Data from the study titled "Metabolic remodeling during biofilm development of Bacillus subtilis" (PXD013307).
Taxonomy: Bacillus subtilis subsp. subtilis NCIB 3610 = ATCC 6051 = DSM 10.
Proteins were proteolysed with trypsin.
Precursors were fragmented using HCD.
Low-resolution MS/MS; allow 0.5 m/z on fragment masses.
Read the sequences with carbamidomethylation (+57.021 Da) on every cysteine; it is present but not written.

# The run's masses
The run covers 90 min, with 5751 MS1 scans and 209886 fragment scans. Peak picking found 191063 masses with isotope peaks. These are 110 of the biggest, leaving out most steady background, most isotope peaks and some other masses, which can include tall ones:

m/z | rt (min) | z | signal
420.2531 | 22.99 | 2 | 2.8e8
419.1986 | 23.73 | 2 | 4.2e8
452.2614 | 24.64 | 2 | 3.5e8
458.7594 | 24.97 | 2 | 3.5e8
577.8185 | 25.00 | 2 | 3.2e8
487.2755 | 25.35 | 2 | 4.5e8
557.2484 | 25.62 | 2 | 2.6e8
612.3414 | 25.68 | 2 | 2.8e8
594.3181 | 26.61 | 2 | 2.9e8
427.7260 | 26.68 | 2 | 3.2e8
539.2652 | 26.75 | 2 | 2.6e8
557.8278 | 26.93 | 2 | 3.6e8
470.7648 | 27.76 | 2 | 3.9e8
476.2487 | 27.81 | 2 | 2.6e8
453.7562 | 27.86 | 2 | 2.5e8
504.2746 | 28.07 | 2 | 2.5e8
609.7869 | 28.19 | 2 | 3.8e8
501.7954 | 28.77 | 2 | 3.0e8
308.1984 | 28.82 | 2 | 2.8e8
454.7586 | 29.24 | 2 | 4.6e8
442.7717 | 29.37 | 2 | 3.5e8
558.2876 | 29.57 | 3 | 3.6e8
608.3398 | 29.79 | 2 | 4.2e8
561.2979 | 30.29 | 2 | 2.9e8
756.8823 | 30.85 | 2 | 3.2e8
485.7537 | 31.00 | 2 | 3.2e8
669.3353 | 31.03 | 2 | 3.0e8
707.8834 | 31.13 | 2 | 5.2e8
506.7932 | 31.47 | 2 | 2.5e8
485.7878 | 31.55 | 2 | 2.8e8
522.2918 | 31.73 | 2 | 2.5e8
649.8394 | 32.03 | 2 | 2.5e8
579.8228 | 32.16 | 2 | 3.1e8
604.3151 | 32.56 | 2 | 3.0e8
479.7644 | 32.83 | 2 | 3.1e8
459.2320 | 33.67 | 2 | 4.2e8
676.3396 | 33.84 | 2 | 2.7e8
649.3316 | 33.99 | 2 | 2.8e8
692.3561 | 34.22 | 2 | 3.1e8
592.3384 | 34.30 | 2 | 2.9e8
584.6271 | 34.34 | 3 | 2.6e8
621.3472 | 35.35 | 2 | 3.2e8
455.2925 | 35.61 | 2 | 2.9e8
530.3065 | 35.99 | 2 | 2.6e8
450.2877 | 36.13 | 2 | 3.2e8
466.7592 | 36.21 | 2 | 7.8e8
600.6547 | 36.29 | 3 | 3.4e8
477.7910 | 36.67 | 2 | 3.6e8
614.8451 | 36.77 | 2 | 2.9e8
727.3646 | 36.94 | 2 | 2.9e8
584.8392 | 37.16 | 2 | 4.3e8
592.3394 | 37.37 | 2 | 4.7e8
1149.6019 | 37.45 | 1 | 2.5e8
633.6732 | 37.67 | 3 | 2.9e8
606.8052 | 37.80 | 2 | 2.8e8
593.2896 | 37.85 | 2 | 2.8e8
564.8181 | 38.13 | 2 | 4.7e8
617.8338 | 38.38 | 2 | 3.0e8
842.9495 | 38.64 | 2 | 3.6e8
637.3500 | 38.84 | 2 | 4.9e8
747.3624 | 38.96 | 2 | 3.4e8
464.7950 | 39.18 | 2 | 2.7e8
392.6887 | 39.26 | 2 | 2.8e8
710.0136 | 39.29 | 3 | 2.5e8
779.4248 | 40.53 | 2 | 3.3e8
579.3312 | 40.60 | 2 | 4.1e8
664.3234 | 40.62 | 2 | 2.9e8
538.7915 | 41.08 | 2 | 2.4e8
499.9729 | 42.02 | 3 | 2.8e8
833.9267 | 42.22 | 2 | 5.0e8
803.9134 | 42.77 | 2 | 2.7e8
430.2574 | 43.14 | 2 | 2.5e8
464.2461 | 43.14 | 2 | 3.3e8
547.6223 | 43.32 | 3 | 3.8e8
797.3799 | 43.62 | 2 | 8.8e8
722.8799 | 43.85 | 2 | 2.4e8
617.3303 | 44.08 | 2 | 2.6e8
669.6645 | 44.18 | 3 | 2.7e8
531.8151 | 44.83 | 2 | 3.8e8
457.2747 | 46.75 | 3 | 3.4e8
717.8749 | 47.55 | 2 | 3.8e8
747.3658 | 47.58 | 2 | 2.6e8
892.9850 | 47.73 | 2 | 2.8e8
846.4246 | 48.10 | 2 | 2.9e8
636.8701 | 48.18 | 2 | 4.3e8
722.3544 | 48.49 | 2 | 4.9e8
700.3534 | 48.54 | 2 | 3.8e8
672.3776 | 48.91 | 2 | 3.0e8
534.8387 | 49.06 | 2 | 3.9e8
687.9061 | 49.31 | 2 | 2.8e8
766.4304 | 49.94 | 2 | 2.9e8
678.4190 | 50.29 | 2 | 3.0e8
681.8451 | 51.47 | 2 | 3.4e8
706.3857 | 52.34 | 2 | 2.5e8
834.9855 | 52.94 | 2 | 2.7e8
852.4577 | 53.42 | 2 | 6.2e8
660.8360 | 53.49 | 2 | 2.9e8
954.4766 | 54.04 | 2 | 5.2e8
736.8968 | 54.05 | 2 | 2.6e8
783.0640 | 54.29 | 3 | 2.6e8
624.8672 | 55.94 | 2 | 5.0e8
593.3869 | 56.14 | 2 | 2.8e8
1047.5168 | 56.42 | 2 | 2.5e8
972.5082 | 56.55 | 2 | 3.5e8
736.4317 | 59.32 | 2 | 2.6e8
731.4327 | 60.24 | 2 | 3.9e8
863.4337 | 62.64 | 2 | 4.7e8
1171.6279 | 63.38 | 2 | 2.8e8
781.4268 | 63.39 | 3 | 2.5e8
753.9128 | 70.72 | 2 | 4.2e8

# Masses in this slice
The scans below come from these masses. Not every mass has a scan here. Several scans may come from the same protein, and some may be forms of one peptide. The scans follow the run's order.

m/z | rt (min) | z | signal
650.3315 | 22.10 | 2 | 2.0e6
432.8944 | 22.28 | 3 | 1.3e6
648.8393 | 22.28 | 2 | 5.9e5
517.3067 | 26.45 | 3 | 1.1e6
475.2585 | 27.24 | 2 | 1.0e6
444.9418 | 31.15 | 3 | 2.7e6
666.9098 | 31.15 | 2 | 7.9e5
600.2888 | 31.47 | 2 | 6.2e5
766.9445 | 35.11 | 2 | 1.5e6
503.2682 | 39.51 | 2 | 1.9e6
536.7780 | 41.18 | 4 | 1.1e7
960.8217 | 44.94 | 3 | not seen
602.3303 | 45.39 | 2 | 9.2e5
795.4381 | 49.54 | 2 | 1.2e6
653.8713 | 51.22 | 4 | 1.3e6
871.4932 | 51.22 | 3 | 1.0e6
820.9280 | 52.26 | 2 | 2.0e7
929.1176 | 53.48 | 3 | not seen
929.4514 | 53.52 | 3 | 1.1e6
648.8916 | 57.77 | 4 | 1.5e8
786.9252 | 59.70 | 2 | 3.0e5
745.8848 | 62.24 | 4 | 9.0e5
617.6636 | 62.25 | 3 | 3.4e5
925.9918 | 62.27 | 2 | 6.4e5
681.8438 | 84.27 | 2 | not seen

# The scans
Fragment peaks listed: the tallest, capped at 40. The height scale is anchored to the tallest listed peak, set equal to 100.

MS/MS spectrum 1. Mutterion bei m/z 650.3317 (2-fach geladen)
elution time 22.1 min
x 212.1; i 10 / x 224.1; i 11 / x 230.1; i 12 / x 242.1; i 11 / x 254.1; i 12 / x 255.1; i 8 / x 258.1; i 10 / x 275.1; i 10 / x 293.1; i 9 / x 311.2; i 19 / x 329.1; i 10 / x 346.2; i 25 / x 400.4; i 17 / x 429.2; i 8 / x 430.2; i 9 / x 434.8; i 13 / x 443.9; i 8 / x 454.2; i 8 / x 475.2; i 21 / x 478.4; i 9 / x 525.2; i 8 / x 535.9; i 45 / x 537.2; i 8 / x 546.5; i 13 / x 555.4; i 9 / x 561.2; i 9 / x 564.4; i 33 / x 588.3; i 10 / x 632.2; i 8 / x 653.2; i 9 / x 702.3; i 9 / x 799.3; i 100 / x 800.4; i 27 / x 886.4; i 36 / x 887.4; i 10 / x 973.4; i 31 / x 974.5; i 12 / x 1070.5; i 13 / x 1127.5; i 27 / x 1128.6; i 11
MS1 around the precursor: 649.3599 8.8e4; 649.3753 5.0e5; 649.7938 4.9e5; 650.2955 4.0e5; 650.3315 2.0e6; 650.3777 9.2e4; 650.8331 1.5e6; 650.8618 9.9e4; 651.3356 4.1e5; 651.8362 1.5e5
Rank 1: TAGPSSPNLEAQK - firm, 99%
Ion assignments:
799.3: y7
535.9: y10²⁺
886.4: y8
564.4: y11²⁺
973.4: y9
1127.5: y11
800.4: y7 13C
346.2: y3
475.2: y4
400.4: y7²⁺
1070.5: y10
230.1: b3
974.5: y9 13C
1128.6: y11 13C
212.1: b3-H2O
588.3: y5
329.1: y3-NH3
275.1: y2
258.1: y2-NH3
887.4: y8 13C
555.4: y11-H2O²⁺
702.3: y6
443.9: y8²⁺

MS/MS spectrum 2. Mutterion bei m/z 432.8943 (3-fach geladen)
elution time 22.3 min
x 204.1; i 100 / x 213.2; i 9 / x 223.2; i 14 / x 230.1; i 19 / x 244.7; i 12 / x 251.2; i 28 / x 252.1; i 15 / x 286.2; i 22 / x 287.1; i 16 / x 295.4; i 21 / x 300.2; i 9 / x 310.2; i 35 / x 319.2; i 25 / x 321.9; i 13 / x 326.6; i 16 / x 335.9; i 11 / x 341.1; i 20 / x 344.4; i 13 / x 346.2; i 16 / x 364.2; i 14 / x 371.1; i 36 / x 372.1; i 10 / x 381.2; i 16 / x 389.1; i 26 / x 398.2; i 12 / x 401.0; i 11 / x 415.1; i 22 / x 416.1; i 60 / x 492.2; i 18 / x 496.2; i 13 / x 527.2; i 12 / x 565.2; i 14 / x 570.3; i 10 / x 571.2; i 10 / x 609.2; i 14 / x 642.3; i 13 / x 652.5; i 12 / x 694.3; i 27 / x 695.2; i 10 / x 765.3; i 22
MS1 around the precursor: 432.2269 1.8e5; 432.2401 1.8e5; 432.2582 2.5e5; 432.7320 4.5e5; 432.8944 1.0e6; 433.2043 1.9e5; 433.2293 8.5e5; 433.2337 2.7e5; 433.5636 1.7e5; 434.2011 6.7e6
Rank 1: HNHVTVIADYK - firm, 99%
Ion assignments:
371.1: b3-H2O
310.2: y2
389.1: b3
295.4: b5²⁺
609.2: y5
496.2: y4
244.7: b4²⁺
372.1: b3-H2O 13C

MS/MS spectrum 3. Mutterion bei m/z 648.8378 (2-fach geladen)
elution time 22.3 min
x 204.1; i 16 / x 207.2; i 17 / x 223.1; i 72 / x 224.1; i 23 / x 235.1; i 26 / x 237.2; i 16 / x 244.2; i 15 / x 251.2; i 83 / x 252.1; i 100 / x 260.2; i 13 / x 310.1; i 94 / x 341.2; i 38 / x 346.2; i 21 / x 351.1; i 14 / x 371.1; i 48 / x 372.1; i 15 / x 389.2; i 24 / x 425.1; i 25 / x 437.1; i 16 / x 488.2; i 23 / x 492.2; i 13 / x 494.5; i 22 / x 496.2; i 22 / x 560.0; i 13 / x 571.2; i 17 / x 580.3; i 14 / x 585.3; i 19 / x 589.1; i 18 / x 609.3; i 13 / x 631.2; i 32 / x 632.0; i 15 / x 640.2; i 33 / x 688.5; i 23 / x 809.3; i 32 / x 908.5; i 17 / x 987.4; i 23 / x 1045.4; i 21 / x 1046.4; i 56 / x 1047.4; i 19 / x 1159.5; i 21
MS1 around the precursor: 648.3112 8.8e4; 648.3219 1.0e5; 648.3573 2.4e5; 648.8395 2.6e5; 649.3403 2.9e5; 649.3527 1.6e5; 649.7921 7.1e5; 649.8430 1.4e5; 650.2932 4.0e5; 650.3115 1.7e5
The same neutral mass as scan 2, in a different charge state and at about the same time. Recurring here: scan 2's b3, y2, y4 and y5.
Rank 1: HNHVTVIADYK - firm, 99%
Ion assignments:
252.1: b2
310.1: y2
371.1: b3-H2O
809.3: y7
235.1: b2-NH3
425.1: y3
389.2: b3
987.4: b9
488.2: b4
496.2: y4
1045.4: y9
1159.5: y10
589.1: b5
908.5: y8
571.2: b5-H2O or y10-H2O²⁺
580.3: y10²⁺
609.3: y5

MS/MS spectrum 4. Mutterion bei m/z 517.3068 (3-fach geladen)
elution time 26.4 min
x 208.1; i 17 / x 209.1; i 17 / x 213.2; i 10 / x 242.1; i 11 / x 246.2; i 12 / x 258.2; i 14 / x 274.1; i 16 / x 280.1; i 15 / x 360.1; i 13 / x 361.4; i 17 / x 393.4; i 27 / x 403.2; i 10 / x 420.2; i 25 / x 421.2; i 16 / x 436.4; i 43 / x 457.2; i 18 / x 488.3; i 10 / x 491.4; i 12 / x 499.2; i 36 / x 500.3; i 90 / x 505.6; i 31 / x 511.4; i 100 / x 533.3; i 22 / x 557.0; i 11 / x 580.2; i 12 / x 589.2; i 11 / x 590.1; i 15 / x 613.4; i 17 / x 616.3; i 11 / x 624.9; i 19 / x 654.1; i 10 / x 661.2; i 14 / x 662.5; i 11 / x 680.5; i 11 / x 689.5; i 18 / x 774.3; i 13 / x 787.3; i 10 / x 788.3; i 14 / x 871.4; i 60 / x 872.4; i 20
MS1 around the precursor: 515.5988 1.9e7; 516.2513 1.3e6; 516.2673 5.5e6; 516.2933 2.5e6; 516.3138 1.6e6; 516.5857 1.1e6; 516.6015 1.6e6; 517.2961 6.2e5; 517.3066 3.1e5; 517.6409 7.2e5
Rank 1: QPVLIKPSAQNVQK - firm, 99%
Ion assignments:
511.4: prec-H2O³⁺
500.3: y9²⁺
871.4: y8
436.4: y8²⁺
420.2: b4-H2O
533.3: b5-H2O
872.4: y8 13C
613.4: y11²⁺
208.1: b2-H2O
258.2: y2-NH3
774.3: y7
589.2: b11²⁺
616.3: y5
557.0: y10²⁺
488.3: y4

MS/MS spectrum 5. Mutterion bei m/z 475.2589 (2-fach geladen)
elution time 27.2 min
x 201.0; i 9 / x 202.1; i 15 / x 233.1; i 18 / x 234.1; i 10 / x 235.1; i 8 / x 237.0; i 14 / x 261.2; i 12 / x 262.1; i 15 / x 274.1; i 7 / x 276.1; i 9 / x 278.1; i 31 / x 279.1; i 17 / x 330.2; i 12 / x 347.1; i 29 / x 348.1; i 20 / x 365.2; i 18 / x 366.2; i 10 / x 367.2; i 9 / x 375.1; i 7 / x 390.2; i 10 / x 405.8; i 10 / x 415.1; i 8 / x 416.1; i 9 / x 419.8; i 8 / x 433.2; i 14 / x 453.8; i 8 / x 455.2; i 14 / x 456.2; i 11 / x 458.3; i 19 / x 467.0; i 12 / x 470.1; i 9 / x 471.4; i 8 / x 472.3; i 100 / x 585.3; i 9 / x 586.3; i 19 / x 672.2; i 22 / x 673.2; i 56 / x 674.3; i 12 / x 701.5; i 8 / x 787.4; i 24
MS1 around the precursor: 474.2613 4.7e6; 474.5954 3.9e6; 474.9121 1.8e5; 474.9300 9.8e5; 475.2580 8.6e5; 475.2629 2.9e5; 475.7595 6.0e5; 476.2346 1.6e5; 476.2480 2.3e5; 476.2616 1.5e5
Rank 1: YNSIPISR - firm, 99%
Ion assignments:
472.3: y4
278.1: b2
347.1: b3-H2O
365.2: b3
262.1: y2
455.2: y4-NH3
261.2: b2-NH3
585.3: y5
375.1: y3

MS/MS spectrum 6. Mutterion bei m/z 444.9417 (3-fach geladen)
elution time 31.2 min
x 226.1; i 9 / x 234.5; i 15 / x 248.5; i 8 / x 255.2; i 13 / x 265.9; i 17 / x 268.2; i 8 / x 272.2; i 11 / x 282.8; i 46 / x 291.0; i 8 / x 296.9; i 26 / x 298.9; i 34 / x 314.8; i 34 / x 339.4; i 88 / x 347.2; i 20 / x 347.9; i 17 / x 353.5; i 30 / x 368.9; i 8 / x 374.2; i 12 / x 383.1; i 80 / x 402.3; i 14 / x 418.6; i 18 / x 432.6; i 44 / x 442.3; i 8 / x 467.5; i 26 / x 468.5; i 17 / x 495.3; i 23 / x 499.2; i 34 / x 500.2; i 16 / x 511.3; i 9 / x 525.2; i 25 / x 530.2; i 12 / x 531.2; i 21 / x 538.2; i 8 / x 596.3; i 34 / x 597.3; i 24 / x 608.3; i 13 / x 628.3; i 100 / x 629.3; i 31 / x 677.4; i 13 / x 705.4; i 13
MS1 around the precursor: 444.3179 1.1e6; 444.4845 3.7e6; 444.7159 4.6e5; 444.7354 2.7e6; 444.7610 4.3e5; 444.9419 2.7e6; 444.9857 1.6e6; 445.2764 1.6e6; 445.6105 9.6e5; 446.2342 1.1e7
Rank 1: RKPLPLPELNR - firm, 99%
Ion assignments:
628.3: y5
314.8: y5²⁺
629.3: y5 13C
353.5: b6²⁺
296.9: b5²⁺
525.2: y9²⁺
495.3: b4
531.2: y4
402.3: y3
705.4: b6
248.5: b4²⁺

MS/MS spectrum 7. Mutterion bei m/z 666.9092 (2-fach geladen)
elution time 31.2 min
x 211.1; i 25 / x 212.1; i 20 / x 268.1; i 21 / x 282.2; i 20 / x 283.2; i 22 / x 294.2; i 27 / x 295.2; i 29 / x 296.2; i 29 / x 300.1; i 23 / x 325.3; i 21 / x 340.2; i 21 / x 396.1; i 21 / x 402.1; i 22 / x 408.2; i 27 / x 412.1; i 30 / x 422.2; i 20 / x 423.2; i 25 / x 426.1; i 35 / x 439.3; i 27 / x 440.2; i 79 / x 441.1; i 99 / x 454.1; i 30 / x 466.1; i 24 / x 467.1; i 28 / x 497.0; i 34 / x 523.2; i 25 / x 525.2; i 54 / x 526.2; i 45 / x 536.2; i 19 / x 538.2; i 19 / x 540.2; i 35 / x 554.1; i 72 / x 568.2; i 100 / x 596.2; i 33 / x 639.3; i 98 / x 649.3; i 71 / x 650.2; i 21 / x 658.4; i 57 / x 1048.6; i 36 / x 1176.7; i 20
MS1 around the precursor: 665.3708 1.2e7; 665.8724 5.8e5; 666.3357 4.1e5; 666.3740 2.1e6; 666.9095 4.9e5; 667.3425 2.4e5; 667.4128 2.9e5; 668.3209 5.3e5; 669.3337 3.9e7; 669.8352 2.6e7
Rank 1: RKPLPLPELNR - good, 90%
Ion assignments:
525.2: y9²⁺
1048.6: y9
467.1: a4 or y8-H2O²⁺
402.1: y3
268.1: b2-NH3
1176.7: y10

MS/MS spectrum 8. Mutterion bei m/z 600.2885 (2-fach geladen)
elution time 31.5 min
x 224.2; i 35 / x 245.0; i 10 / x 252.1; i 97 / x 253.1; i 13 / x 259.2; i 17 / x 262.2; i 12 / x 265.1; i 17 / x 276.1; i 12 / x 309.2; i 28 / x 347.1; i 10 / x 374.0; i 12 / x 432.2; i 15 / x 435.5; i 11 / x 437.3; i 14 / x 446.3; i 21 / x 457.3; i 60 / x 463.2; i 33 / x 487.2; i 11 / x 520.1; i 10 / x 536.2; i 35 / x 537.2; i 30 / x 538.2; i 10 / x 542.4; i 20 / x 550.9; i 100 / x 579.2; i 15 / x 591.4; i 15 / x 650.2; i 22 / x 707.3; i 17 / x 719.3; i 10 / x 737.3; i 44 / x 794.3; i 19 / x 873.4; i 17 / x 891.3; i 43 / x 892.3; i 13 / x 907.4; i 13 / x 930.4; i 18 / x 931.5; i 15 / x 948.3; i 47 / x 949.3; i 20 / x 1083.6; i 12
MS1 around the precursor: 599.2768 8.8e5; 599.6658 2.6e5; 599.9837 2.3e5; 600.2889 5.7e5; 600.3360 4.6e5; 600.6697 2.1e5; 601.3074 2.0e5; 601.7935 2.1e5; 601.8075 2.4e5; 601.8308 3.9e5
Rank 1: EYAEQFGISR - good, 90%
Ion assignments:
536.2: y9²⁺
707.3: y6
265.1: a2
432.2: y4
579.2: y5
591.4: prec-H2O²⁺
907.4: y8
262.2: y2
245.0: y2-NH3

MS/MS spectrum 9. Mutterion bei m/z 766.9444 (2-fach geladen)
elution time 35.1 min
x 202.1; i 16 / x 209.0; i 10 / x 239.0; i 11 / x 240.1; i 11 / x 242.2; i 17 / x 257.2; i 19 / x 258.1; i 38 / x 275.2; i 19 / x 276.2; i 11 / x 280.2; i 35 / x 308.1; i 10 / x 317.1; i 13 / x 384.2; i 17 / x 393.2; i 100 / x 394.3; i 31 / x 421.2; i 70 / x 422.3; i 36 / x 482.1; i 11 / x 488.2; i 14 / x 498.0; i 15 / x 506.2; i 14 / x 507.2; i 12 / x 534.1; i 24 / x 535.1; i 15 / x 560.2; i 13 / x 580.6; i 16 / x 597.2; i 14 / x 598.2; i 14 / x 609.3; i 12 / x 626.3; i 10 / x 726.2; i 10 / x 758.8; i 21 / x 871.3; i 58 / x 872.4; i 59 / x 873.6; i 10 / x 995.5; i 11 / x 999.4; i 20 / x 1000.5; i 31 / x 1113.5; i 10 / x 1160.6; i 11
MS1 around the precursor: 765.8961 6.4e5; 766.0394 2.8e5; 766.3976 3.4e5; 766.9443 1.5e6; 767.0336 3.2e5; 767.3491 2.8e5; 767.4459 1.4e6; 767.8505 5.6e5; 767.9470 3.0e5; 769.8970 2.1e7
Rank 1: [Gln->pyro-Glu]-QPVLIKPSAQNVQK - firm, 99%
Ion assignments:
393.2: a4
421.2: b4
871.3: y8
258.1: y2-NH3
280.2: a3
534.1: b5
999.4: y9
257.2: y2-H2O
275.2: y2
506.2: a5
488.2: y4
598.2: y5-H2O
308.1: b3
209.0: b2

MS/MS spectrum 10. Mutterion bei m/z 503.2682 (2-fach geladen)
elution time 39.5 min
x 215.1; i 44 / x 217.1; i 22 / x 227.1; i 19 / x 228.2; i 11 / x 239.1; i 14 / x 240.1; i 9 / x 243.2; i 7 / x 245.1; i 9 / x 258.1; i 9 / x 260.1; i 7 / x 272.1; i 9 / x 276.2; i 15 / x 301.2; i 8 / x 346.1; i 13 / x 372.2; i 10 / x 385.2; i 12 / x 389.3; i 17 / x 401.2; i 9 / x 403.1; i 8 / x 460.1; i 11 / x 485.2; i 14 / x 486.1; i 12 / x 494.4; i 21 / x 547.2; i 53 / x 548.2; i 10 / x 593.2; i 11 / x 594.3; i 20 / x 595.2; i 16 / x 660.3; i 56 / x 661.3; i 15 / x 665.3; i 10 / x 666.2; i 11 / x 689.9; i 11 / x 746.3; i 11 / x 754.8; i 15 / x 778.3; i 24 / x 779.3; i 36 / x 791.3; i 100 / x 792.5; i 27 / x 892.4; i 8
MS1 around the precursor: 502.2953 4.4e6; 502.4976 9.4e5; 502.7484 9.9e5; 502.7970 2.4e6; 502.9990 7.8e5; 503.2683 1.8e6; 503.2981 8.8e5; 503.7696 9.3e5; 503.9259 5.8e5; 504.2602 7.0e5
Rank 1: DVMLSALEK - firm, 99%
Ion assignments:
791.3: y7
660.3: y6
547.2: y5
215.1: b2
792.5: y7 13C
494.4: prec-H2O²⁺
389.3: y3
661.3: y6 13C
276.2: y2
346.1: b3
460.1: y4
548.2: y5 13C
372.2: y3-NH3
258.1: y2-H2O

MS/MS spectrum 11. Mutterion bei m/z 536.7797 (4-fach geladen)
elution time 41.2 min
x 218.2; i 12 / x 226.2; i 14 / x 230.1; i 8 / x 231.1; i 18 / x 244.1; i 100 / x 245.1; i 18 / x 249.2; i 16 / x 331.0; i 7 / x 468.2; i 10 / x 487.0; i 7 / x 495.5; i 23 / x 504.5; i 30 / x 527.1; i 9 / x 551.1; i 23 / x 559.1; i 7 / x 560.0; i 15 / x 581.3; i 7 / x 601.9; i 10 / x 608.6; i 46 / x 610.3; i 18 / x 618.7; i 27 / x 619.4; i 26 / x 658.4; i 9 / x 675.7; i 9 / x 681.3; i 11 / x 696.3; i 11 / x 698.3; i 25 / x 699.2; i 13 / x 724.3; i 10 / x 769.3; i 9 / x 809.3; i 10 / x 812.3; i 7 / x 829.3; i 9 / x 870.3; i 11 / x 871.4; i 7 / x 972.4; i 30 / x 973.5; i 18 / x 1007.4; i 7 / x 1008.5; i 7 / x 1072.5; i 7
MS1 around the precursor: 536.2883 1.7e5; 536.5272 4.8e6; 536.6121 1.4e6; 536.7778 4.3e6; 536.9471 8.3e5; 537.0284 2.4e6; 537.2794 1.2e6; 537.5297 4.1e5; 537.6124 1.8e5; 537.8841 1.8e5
Rank 1: QDIENLSKYFDFLALEAK - good, 90% / LGINGENMVYLDLSHKDPK via the M+1 peak - speculative, 5%
Different peptides fit this precursor.
Ion assignments under the best match:
244.1: b2
608.6: y10²⁺
226.2: b2-H2O
218.2: y2
696.3: b6-NH3
468.2: b4-H2O
527.1: y9²⁺

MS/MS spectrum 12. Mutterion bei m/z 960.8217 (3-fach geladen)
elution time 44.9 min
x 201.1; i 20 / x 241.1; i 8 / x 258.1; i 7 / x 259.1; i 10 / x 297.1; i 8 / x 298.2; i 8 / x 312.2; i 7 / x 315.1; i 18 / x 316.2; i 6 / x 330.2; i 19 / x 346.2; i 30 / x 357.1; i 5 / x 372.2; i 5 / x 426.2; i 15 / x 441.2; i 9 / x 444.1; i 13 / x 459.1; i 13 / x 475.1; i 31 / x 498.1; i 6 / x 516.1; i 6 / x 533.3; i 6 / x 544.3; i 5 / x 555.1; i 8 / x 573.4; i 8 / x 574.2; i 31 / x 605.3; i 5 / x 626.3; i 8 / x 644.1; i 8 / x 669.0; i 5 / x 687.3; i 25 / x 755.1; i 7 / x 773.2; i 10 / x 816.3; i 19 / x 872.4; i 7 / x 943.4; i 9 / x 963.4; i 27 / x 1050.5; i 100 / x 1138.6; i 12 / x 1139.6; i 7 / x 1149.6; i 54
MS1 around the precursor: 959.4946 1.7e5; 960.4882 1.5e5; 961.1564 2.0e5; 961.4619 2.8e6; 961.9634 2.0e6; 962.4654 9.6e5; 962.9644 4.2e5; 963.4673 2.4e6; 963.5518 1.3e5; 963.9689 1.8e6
Rank 1: unidentified

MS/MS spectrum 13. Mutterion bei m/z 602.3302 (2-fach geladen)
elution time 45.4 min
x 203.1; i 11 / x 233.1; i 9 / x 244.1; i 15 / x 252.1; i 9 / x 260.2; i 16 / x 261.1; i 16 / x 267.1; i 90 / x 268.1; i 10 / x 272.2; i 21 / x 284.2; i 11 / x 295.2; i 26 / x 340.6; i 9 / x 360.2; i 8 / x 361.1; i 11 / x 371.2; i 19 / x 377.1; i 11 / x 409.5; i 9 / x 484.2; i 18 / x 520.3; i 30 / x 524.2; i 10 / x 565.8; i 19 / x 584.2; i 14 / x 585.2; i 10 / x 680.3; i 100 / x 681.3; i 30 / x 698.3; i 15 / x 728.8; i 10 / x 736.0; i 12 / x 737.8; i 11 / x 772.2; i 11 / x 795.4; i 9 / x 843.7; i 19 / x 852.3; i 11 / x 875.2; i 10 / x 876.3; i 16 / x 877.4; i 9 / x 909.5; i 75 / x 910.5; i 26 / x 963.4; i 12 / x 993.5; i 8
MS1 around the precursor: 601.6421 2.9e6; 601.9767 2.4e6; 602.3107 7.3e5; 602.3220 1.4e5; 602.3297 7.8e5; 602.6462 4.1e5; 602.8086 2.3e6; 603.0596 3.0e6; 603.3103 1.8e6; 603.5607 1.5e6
Rank 1: FFGGDPVLVPR - firm, 99%
Ion assignments:
680.3: y6
267.1: a2
909.5: y9
681.3: y6 13C
295.2: b2
910.5: y9 13C
272.2: y2
371.2: y3
484.2: y4
852.3: y8
524.2: b5
340.6: y6²⁺
795.4: y7

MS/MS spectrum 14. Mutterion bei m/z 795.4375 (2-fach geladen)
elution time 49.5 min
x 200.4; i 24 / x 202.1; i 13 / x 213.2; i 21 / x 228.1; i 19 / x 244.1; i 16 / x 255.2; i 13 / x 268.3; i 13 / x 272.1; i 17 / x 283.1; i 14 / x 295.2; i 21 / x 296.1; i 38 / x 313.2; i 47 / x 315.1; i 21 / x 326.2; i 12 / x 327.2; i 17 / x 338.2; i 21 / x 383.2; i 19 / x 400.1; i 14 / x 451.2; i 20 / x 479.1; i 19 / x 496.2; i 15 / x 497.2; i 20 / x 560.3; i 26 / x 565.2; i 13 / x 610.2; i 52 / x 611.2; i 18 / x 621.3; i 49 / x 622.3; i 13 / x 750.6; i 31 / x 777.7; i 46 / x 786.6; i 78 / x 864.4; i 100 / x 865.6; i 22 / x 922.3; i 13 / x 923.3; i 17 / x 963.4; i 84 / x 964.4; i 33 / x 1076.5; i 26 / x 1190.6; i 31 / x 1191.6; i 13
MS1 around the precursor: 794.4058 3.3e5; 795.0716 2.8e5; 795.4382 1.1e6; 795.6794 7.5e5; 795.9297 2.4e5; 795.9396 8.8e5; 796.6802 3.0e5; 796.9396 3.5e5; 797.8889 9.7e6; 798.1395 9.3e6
Rank 1: QALSNLVNEGLLYR - firm, 99%
Ion assignments:
864.4: y7
963.4: y8
786.6: prec-H2O²⁺
610.2: b6-NH3
621.3: y5
313.2: b3
296.1: b3-NH3
964.4: y8 13C
750.6: y6
1190.6: y10
1076.5: y9
865.6: y7 13C
295.2: b3-H2O
338.2: y2
451.2: y3
497.2: b5-NH3
383.2: b4-NH3
611.2: b6-NH3 13C
496.2: b5-H2O
400.1: b4
1191.6: y10 13C
622.3: y5 13C

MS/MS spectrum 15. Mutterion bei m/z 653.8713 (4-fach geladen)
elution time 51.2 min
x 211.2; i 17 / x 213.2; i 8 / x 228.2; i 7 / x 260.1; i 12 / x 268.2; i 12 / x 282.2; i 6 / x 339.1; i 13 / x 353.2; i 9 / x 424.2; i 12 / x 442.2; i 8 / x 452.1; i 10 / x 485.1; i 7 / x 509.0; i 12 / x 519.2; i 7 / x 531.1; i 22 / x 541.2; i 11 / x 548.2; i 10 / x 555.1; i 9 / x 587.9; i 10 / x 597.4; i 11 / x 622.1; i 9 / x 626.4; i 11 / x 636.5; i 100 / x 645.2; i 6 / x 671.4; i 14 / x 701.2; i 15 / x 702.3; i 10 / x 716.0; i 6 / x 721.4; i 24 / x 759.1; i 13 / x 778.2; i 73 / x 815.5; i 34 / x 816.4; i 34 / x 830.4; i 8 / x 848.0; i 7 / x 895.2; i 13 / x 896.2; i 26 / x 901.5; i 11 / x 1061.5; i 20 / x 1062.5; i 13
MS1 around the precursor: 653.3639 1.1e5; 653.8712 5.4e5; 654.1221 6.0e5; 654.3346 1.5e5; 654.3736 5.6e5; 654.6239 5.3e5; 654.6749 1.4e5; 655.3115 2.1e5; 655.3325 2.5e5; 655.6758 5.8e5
Rank 1: APLGLGSVKPNIGHPLCAEGIASLIK - firm, 99%
Ion assignments:
636.5: y12²⁺
778.2: y23³⁺
815.5: y24³⁺
531.1: y5
1061.5: y10
701.2: y7
671.4: b14²⁺
1062.5: y10 13C
339.1: b4
895.2: y17²⁺
424.2: a5
260.1: y2
509.0: b6
901.5: y9
597.4: y17³⁺
587.9: y11²⁺
452.1: b5
830.4: y8
282.2: b3

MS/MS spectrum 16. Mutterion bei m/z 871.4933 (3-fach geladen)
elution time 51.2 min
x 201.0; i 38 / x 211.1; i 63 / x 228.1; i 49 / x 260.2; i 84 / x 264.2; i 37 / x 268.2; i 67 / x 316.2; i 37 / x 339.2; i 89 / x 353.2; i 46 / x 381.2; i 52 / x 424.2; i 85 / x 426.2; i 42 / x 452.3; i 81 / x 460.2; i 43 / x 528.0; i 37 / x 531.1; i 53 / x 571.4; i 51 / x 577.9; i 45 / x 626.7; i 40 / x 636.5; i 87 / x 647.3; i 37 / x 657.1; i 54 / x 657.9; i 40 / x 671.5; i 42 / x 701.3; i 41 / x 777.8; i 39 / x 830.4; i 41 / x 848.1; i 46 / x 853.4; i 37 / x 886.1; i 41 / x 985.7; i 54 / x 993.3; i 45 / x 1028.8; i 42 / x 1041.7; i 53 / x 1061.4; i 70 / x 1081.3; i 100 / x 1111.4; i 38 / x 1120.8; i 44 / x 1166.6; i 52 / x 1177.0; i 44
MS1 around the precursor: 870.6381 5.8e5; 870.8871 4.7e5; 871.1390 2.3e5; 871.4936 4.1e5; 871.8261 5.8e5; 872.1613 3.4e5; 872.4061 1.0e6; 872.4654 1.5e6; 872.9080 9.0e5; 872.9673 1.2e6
The same neutral mass as scan 15, at another charge and at about the same time. Recurring here: scan 15's b14²⁺, y2, y5, y7, y8, y10, y12²⁺ and y23³⁺.
Rank 1: APLGLGSVKPNIGHPLCAEGIASLIK - good, 90%
Ion assignments:
1081.3: y21²⁺
339.2: b4
636.5: y12²⁺
260.2: y2
452.3: b5
1061.4: y10
657.1: b20³⁺
531.1: y5
1041.7: b21²⁺
1166.6: y23²⁺
571.4: b17³⁺
1120.8: b23²⁺
1177.0: b24²⁺
460.2: y4
671.5: b14²⁺
830.4: y8
701.3: y7
777.8: y23³⁺

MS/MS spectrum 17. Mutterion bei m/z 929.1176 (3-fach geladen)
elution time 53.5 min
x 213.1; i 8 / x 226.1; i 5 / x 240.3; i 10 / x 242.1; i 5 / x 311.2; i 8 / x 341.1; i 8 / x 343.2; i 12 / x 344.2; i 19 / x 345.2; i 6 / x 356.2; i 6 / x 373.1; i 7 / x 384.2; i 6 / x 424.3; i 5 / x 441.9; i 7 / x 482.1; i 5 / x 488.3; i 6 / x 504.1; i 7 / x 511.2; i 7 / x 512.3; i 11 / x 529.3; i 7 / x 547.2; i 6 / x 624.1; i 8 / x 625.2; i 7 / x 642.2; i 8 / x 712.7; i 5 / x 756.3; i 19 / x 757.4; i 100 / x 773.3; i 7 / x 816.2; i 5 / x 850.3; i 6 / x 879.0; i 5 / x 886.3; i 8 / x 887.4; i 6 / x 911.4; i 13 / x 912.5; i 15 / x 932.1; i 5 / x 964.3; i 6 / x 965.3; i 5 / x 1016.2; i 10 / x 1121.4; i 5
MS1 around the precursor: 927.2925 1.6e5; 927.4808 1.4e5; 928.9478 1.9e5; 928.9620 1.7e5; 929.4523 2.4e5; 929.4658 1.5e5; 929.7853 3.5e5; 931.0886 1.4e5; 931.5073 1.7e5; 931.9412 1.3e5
Rank 1: ETTPAAAINCFADGGTNAHLIIEGWR - good, 90%
Ion assignments:
756.3: y6-NH3
344.2: y2-NH3
343.2: y2-H2O
512.3: y8²⁺
1016.2: y18²⁺
642.2: b7
213.1: b2-H2O
886.3: y7
773.3: y6
547.2: y4
887.4: y7 13C
482.1: b5-H2O
879.0: y16²⁺

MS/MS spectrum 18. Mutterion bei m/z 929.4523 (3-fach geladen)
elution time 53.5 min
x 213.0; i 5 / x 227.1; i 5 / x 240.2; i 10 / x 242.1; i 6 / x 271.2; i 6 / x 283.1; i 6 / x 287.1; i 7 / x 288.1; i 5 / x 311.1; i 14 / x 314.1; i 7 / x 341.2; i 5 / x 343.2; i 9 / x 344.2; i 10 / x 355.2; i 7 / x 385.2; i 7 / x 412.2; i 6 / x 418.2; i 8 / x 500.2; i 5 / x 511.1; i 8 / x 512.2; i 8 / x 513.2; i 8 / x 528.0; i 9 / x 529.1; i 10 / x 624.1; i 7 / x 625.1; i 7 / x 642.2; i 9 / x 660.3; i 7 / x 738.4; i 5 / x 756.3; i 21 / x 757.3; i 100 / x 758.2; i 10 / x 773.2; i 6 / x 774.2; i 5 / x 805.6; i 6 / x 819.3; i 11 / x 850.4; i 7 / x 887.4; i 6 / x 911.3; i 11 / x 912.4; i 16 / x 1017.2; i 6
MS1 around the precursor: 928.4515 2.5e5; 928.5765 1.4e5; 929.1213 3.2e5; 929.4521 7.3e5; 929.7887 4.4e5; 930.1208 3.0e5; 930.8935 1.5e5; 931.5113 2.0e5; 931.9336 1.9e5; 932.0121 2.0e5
Rank 1: ETTPAAAINCFADGGTNAHLIIEGWR via the M+1 peak - fair, 80% / something else - speculative, 20%
Ion assignments:
756.3: y6-NH3
344.2: y2-NH3
529.1: y4-H2O
642.2: b7
343.2: y2-H2O
418.2: y3
512.2: y8²⁺
660.3: y5
314.1: b3-H2O
773.2: y6
805.6: y15²⁺
500.2: b5
213.0: b2-H2O

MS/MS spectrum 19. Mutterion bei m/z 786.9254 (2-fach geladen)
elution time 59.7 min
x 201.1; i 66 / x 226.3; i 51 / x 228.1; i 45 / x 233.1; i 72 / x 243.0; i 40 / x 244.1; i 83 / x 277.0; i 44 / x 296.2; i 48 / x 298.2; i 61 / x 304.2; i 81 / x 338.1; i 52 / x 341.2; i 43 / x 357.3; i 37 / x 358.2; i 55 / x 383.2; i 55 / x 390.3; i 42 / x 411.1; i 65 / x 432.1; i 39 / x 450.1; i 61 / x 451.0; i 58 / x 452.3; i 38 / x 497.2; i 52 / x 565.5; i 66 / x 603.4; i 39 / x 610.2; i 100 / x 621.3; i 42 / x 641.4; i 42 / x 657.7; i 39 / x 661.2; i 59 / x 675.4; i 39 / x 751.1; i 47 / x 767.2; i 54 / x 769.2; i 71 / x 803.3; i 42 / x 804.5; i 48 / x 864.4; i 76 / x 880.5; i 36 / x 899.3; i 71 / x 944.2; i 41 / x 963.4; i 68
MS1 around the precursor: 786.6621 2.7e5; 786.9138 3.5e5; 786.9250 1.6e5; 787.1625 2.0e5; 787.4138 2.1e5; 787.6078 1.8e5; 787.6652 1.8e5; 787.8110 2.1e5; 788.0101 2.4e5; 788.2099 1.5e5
Relative to scan 14, the neutral mass is about 17.02 Da lighter. Recurring here: that scan's y2, y5, y7 and y8. Moved by the same mass: scan 14's b3 to 296.2, b4 to 383.2.
Rank 1: [Gln->pyro-Glu]-QALSNLVNEGLLYR - firm, 99%
Ion assignments:
610.2: b6
864.4: y7
963.4: y8
383.2: b4
338.1: y2
497.2: b5
296.2: b3
621.3: y5

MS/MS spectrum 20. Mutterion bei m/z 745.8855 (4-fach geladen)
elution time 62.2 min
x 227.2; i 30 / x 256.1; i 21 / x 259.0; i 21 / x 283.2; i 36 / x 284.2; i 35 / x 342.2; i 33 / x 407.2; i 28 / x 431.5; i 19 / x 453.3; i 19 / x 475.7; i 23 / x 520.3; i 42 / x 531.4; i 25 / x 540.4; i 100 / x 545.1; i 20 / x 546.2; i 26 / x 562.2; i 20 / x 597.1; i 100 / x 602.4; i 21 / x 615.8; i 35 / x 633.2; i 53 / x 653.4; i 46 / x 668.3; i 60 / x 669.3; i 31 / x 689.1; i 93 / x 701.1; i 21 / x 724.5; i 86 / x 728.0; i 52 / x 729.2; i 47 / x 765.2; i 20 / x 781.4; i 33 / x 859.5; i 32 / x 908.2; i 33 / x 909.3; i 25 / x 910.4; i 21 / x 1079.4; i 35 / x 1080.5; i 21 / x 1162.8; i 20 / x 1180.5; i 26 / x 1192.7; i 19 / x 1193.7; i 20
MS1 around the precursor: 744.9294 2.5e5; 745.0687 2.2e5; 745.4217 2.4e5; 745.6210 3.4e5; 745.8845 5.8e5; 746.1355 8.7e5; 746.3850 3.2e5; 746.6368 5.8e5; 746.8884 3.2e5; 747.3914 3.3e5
Rank 1: LIDYQLIDSTEELAAILGCGHPSSIHK - firm, 99%
Ion assignments:
540.4: y10²⁺
597.1: y11²⁺
689.1: y13²⁺
724.5: y14²⁺
668.3: y6
633.2: b5
653.4: y12²⁺
1079.4: y10
342.2: b3
781.4: y15²⁺
859.5: b7
669.3: y6 13C
227.2: b2
531.4: b9²⁺ or y10-H2O²⁺
1080.5: y10 13C
1162.8: b10
1192.7: y11

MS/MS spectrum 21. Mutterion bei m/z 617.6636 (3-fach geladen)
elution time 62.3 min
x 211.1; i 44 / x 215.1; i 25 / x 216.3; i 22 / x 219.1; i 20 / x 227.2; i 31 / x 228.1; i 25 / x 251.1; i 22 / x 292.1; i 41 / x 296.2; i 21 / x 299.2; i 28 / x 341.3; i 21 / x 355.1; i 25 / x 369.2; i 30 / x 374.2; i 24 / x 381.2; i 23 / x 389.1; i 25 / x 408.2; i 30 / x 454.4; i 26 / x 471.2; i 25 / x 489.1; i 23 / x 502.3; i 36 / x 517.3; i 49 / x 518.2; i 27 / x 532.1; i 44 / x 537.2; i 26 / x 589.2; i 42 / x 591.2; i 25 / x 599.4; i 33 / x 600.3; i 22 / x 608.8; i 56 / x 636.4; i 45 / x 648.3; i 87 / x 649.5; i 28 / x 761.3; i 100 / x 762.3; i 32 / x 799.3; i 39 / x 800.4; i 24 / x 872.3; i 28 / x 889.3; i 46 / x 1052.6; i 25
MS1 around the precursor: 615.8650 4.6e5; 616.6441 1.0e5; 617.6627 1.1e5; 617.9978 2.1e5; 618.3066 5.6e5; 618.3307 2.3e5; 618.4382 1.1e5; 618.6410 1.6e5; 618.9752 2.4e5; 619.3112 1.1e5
Rank 1: QSPIPIYYQIMEQLK - firm, 99%
Ion assignments:
761.3: y6
648.3: y5
517.3: y4
889.3: y7
636.4: b6
799.3: b7
762.3: y6 13C
408.2: b4-H2O
1052.6: y8
800.4: b7 13C
381.2: y6²⁺

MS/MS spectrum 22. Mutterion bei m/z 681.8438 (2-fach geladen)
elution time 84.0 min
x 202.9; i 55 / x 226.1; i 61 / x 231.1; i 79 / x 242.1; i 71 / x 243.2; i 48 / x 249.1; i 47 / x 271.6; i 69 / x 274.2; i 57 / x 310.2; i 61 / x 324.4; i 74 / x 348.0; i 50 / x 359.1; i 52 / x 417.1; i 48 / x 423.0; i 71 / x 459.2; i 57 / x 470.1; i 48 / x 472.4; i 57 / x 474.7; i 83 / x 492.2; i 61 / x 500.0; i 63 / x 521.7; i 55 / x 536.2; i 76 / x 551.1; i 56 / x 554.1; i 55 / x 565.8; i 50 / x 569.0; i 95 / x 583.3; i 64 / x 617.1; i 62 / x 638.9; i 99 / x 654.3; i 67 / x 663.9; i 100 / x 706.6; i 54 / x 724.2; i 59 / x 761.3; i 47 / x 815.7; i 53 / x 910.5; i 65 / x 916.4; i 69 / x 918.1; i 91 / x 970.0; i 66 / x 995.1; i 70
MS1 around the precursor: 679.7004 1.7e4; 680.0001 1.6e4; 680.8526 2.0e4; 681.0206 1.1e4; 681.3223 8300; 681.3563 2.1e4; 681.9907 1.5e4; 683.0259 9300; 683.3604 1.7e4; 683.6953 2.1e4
Rank 1: no reliable match

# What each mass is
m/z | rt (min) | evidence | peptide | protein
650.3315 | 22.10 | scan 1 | TAGPSSPNLEAQK | pksL
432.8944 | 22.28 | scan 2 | HNHVTVIADYK | gamA
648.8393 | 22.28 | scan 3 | HNHVTVIADYK | gamA
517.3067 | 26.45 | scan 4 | QPVLIKPSAQNVQK | pksL
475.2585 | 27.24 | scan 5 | YNSIPISR | nagR
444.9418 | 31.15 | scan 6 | RKPLPLPELNR | pksL
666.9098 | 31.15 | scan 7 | RKPLPLPELNR | pksL
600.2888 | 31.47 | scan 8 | EYAEQFGISR | nagR
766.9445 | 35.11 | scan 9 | [Gln->pyro-Glu]-QPVLIKPSAQNVQK | pksL
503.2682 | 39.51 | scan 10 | DVMLSALEK | pksL
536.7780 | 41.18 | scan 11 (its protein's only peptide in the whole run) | QDIENLSKYFDFLALEAK | Orf2 (O52855) (rests on one peptide)
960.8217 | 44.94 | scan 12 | not assigned | -
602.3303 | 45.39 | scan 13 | FFGGDPVLVPR | gamA
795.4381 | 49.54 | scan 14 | QALSNLVNEGLLYR | nagR
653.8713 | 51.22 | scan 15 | APLGLGSVKPNIGHPLCAEGIASLIK | pksL
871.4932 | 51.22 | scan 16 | APLGLGSVKPNIGHPLCAEGIASLIK | pksL
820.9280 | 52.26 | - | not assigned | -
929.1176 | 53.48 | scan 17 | ETTPAAAINCFADGGTNAHLIIEGWR | pksL
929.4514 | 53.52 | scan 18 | ETTPAAAINCFADGGTNAHLIIEGWR via the M+1 peak (uncertain) | pksL, if the peptide is right
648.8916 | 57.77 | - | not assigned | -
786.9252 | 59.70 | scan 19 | [Gln->pyro-Glu]-QALSNLVNEGLLYR | nagR
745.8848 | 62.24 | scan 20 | LIDYQLIDSTEELAAILGCGHPSSIHK | nagR
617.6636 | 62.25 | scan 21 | QSPIPIYYQIMEQLK | nagR
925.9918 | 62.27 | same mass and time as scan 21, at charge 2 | QSPIPIYYQIMEQLK | nagR
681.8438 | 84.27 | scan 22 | not assigned | -

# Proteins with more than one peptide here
- Scans 1, 4, 6, 7, 9, 10, 15, 16 and 17: 6 peptides of Polyketide synthase PksL (pksL, Q05470). These scans cover residues 4336-4357, 4396-4421, 4462-4487 and 4496-4520 of its 4538 residues. Scan 18 may belong here too.
- Scans 2, 3 and 13: 2 peptides of Glucosamine-6-phosphate deaminase 2 (gamA, O31458). These scans cover residues 168-178 and 228-238 of its 249 residues.
- Scans 5, 8, 14, 19, 20 and 21: 5 peptides of HTH-type transcriptional repressor NagR (nagR, O34817). These scans cover residues 6-20, 39-48, 53-66, 104-130 and 173-180 of its 243 residues.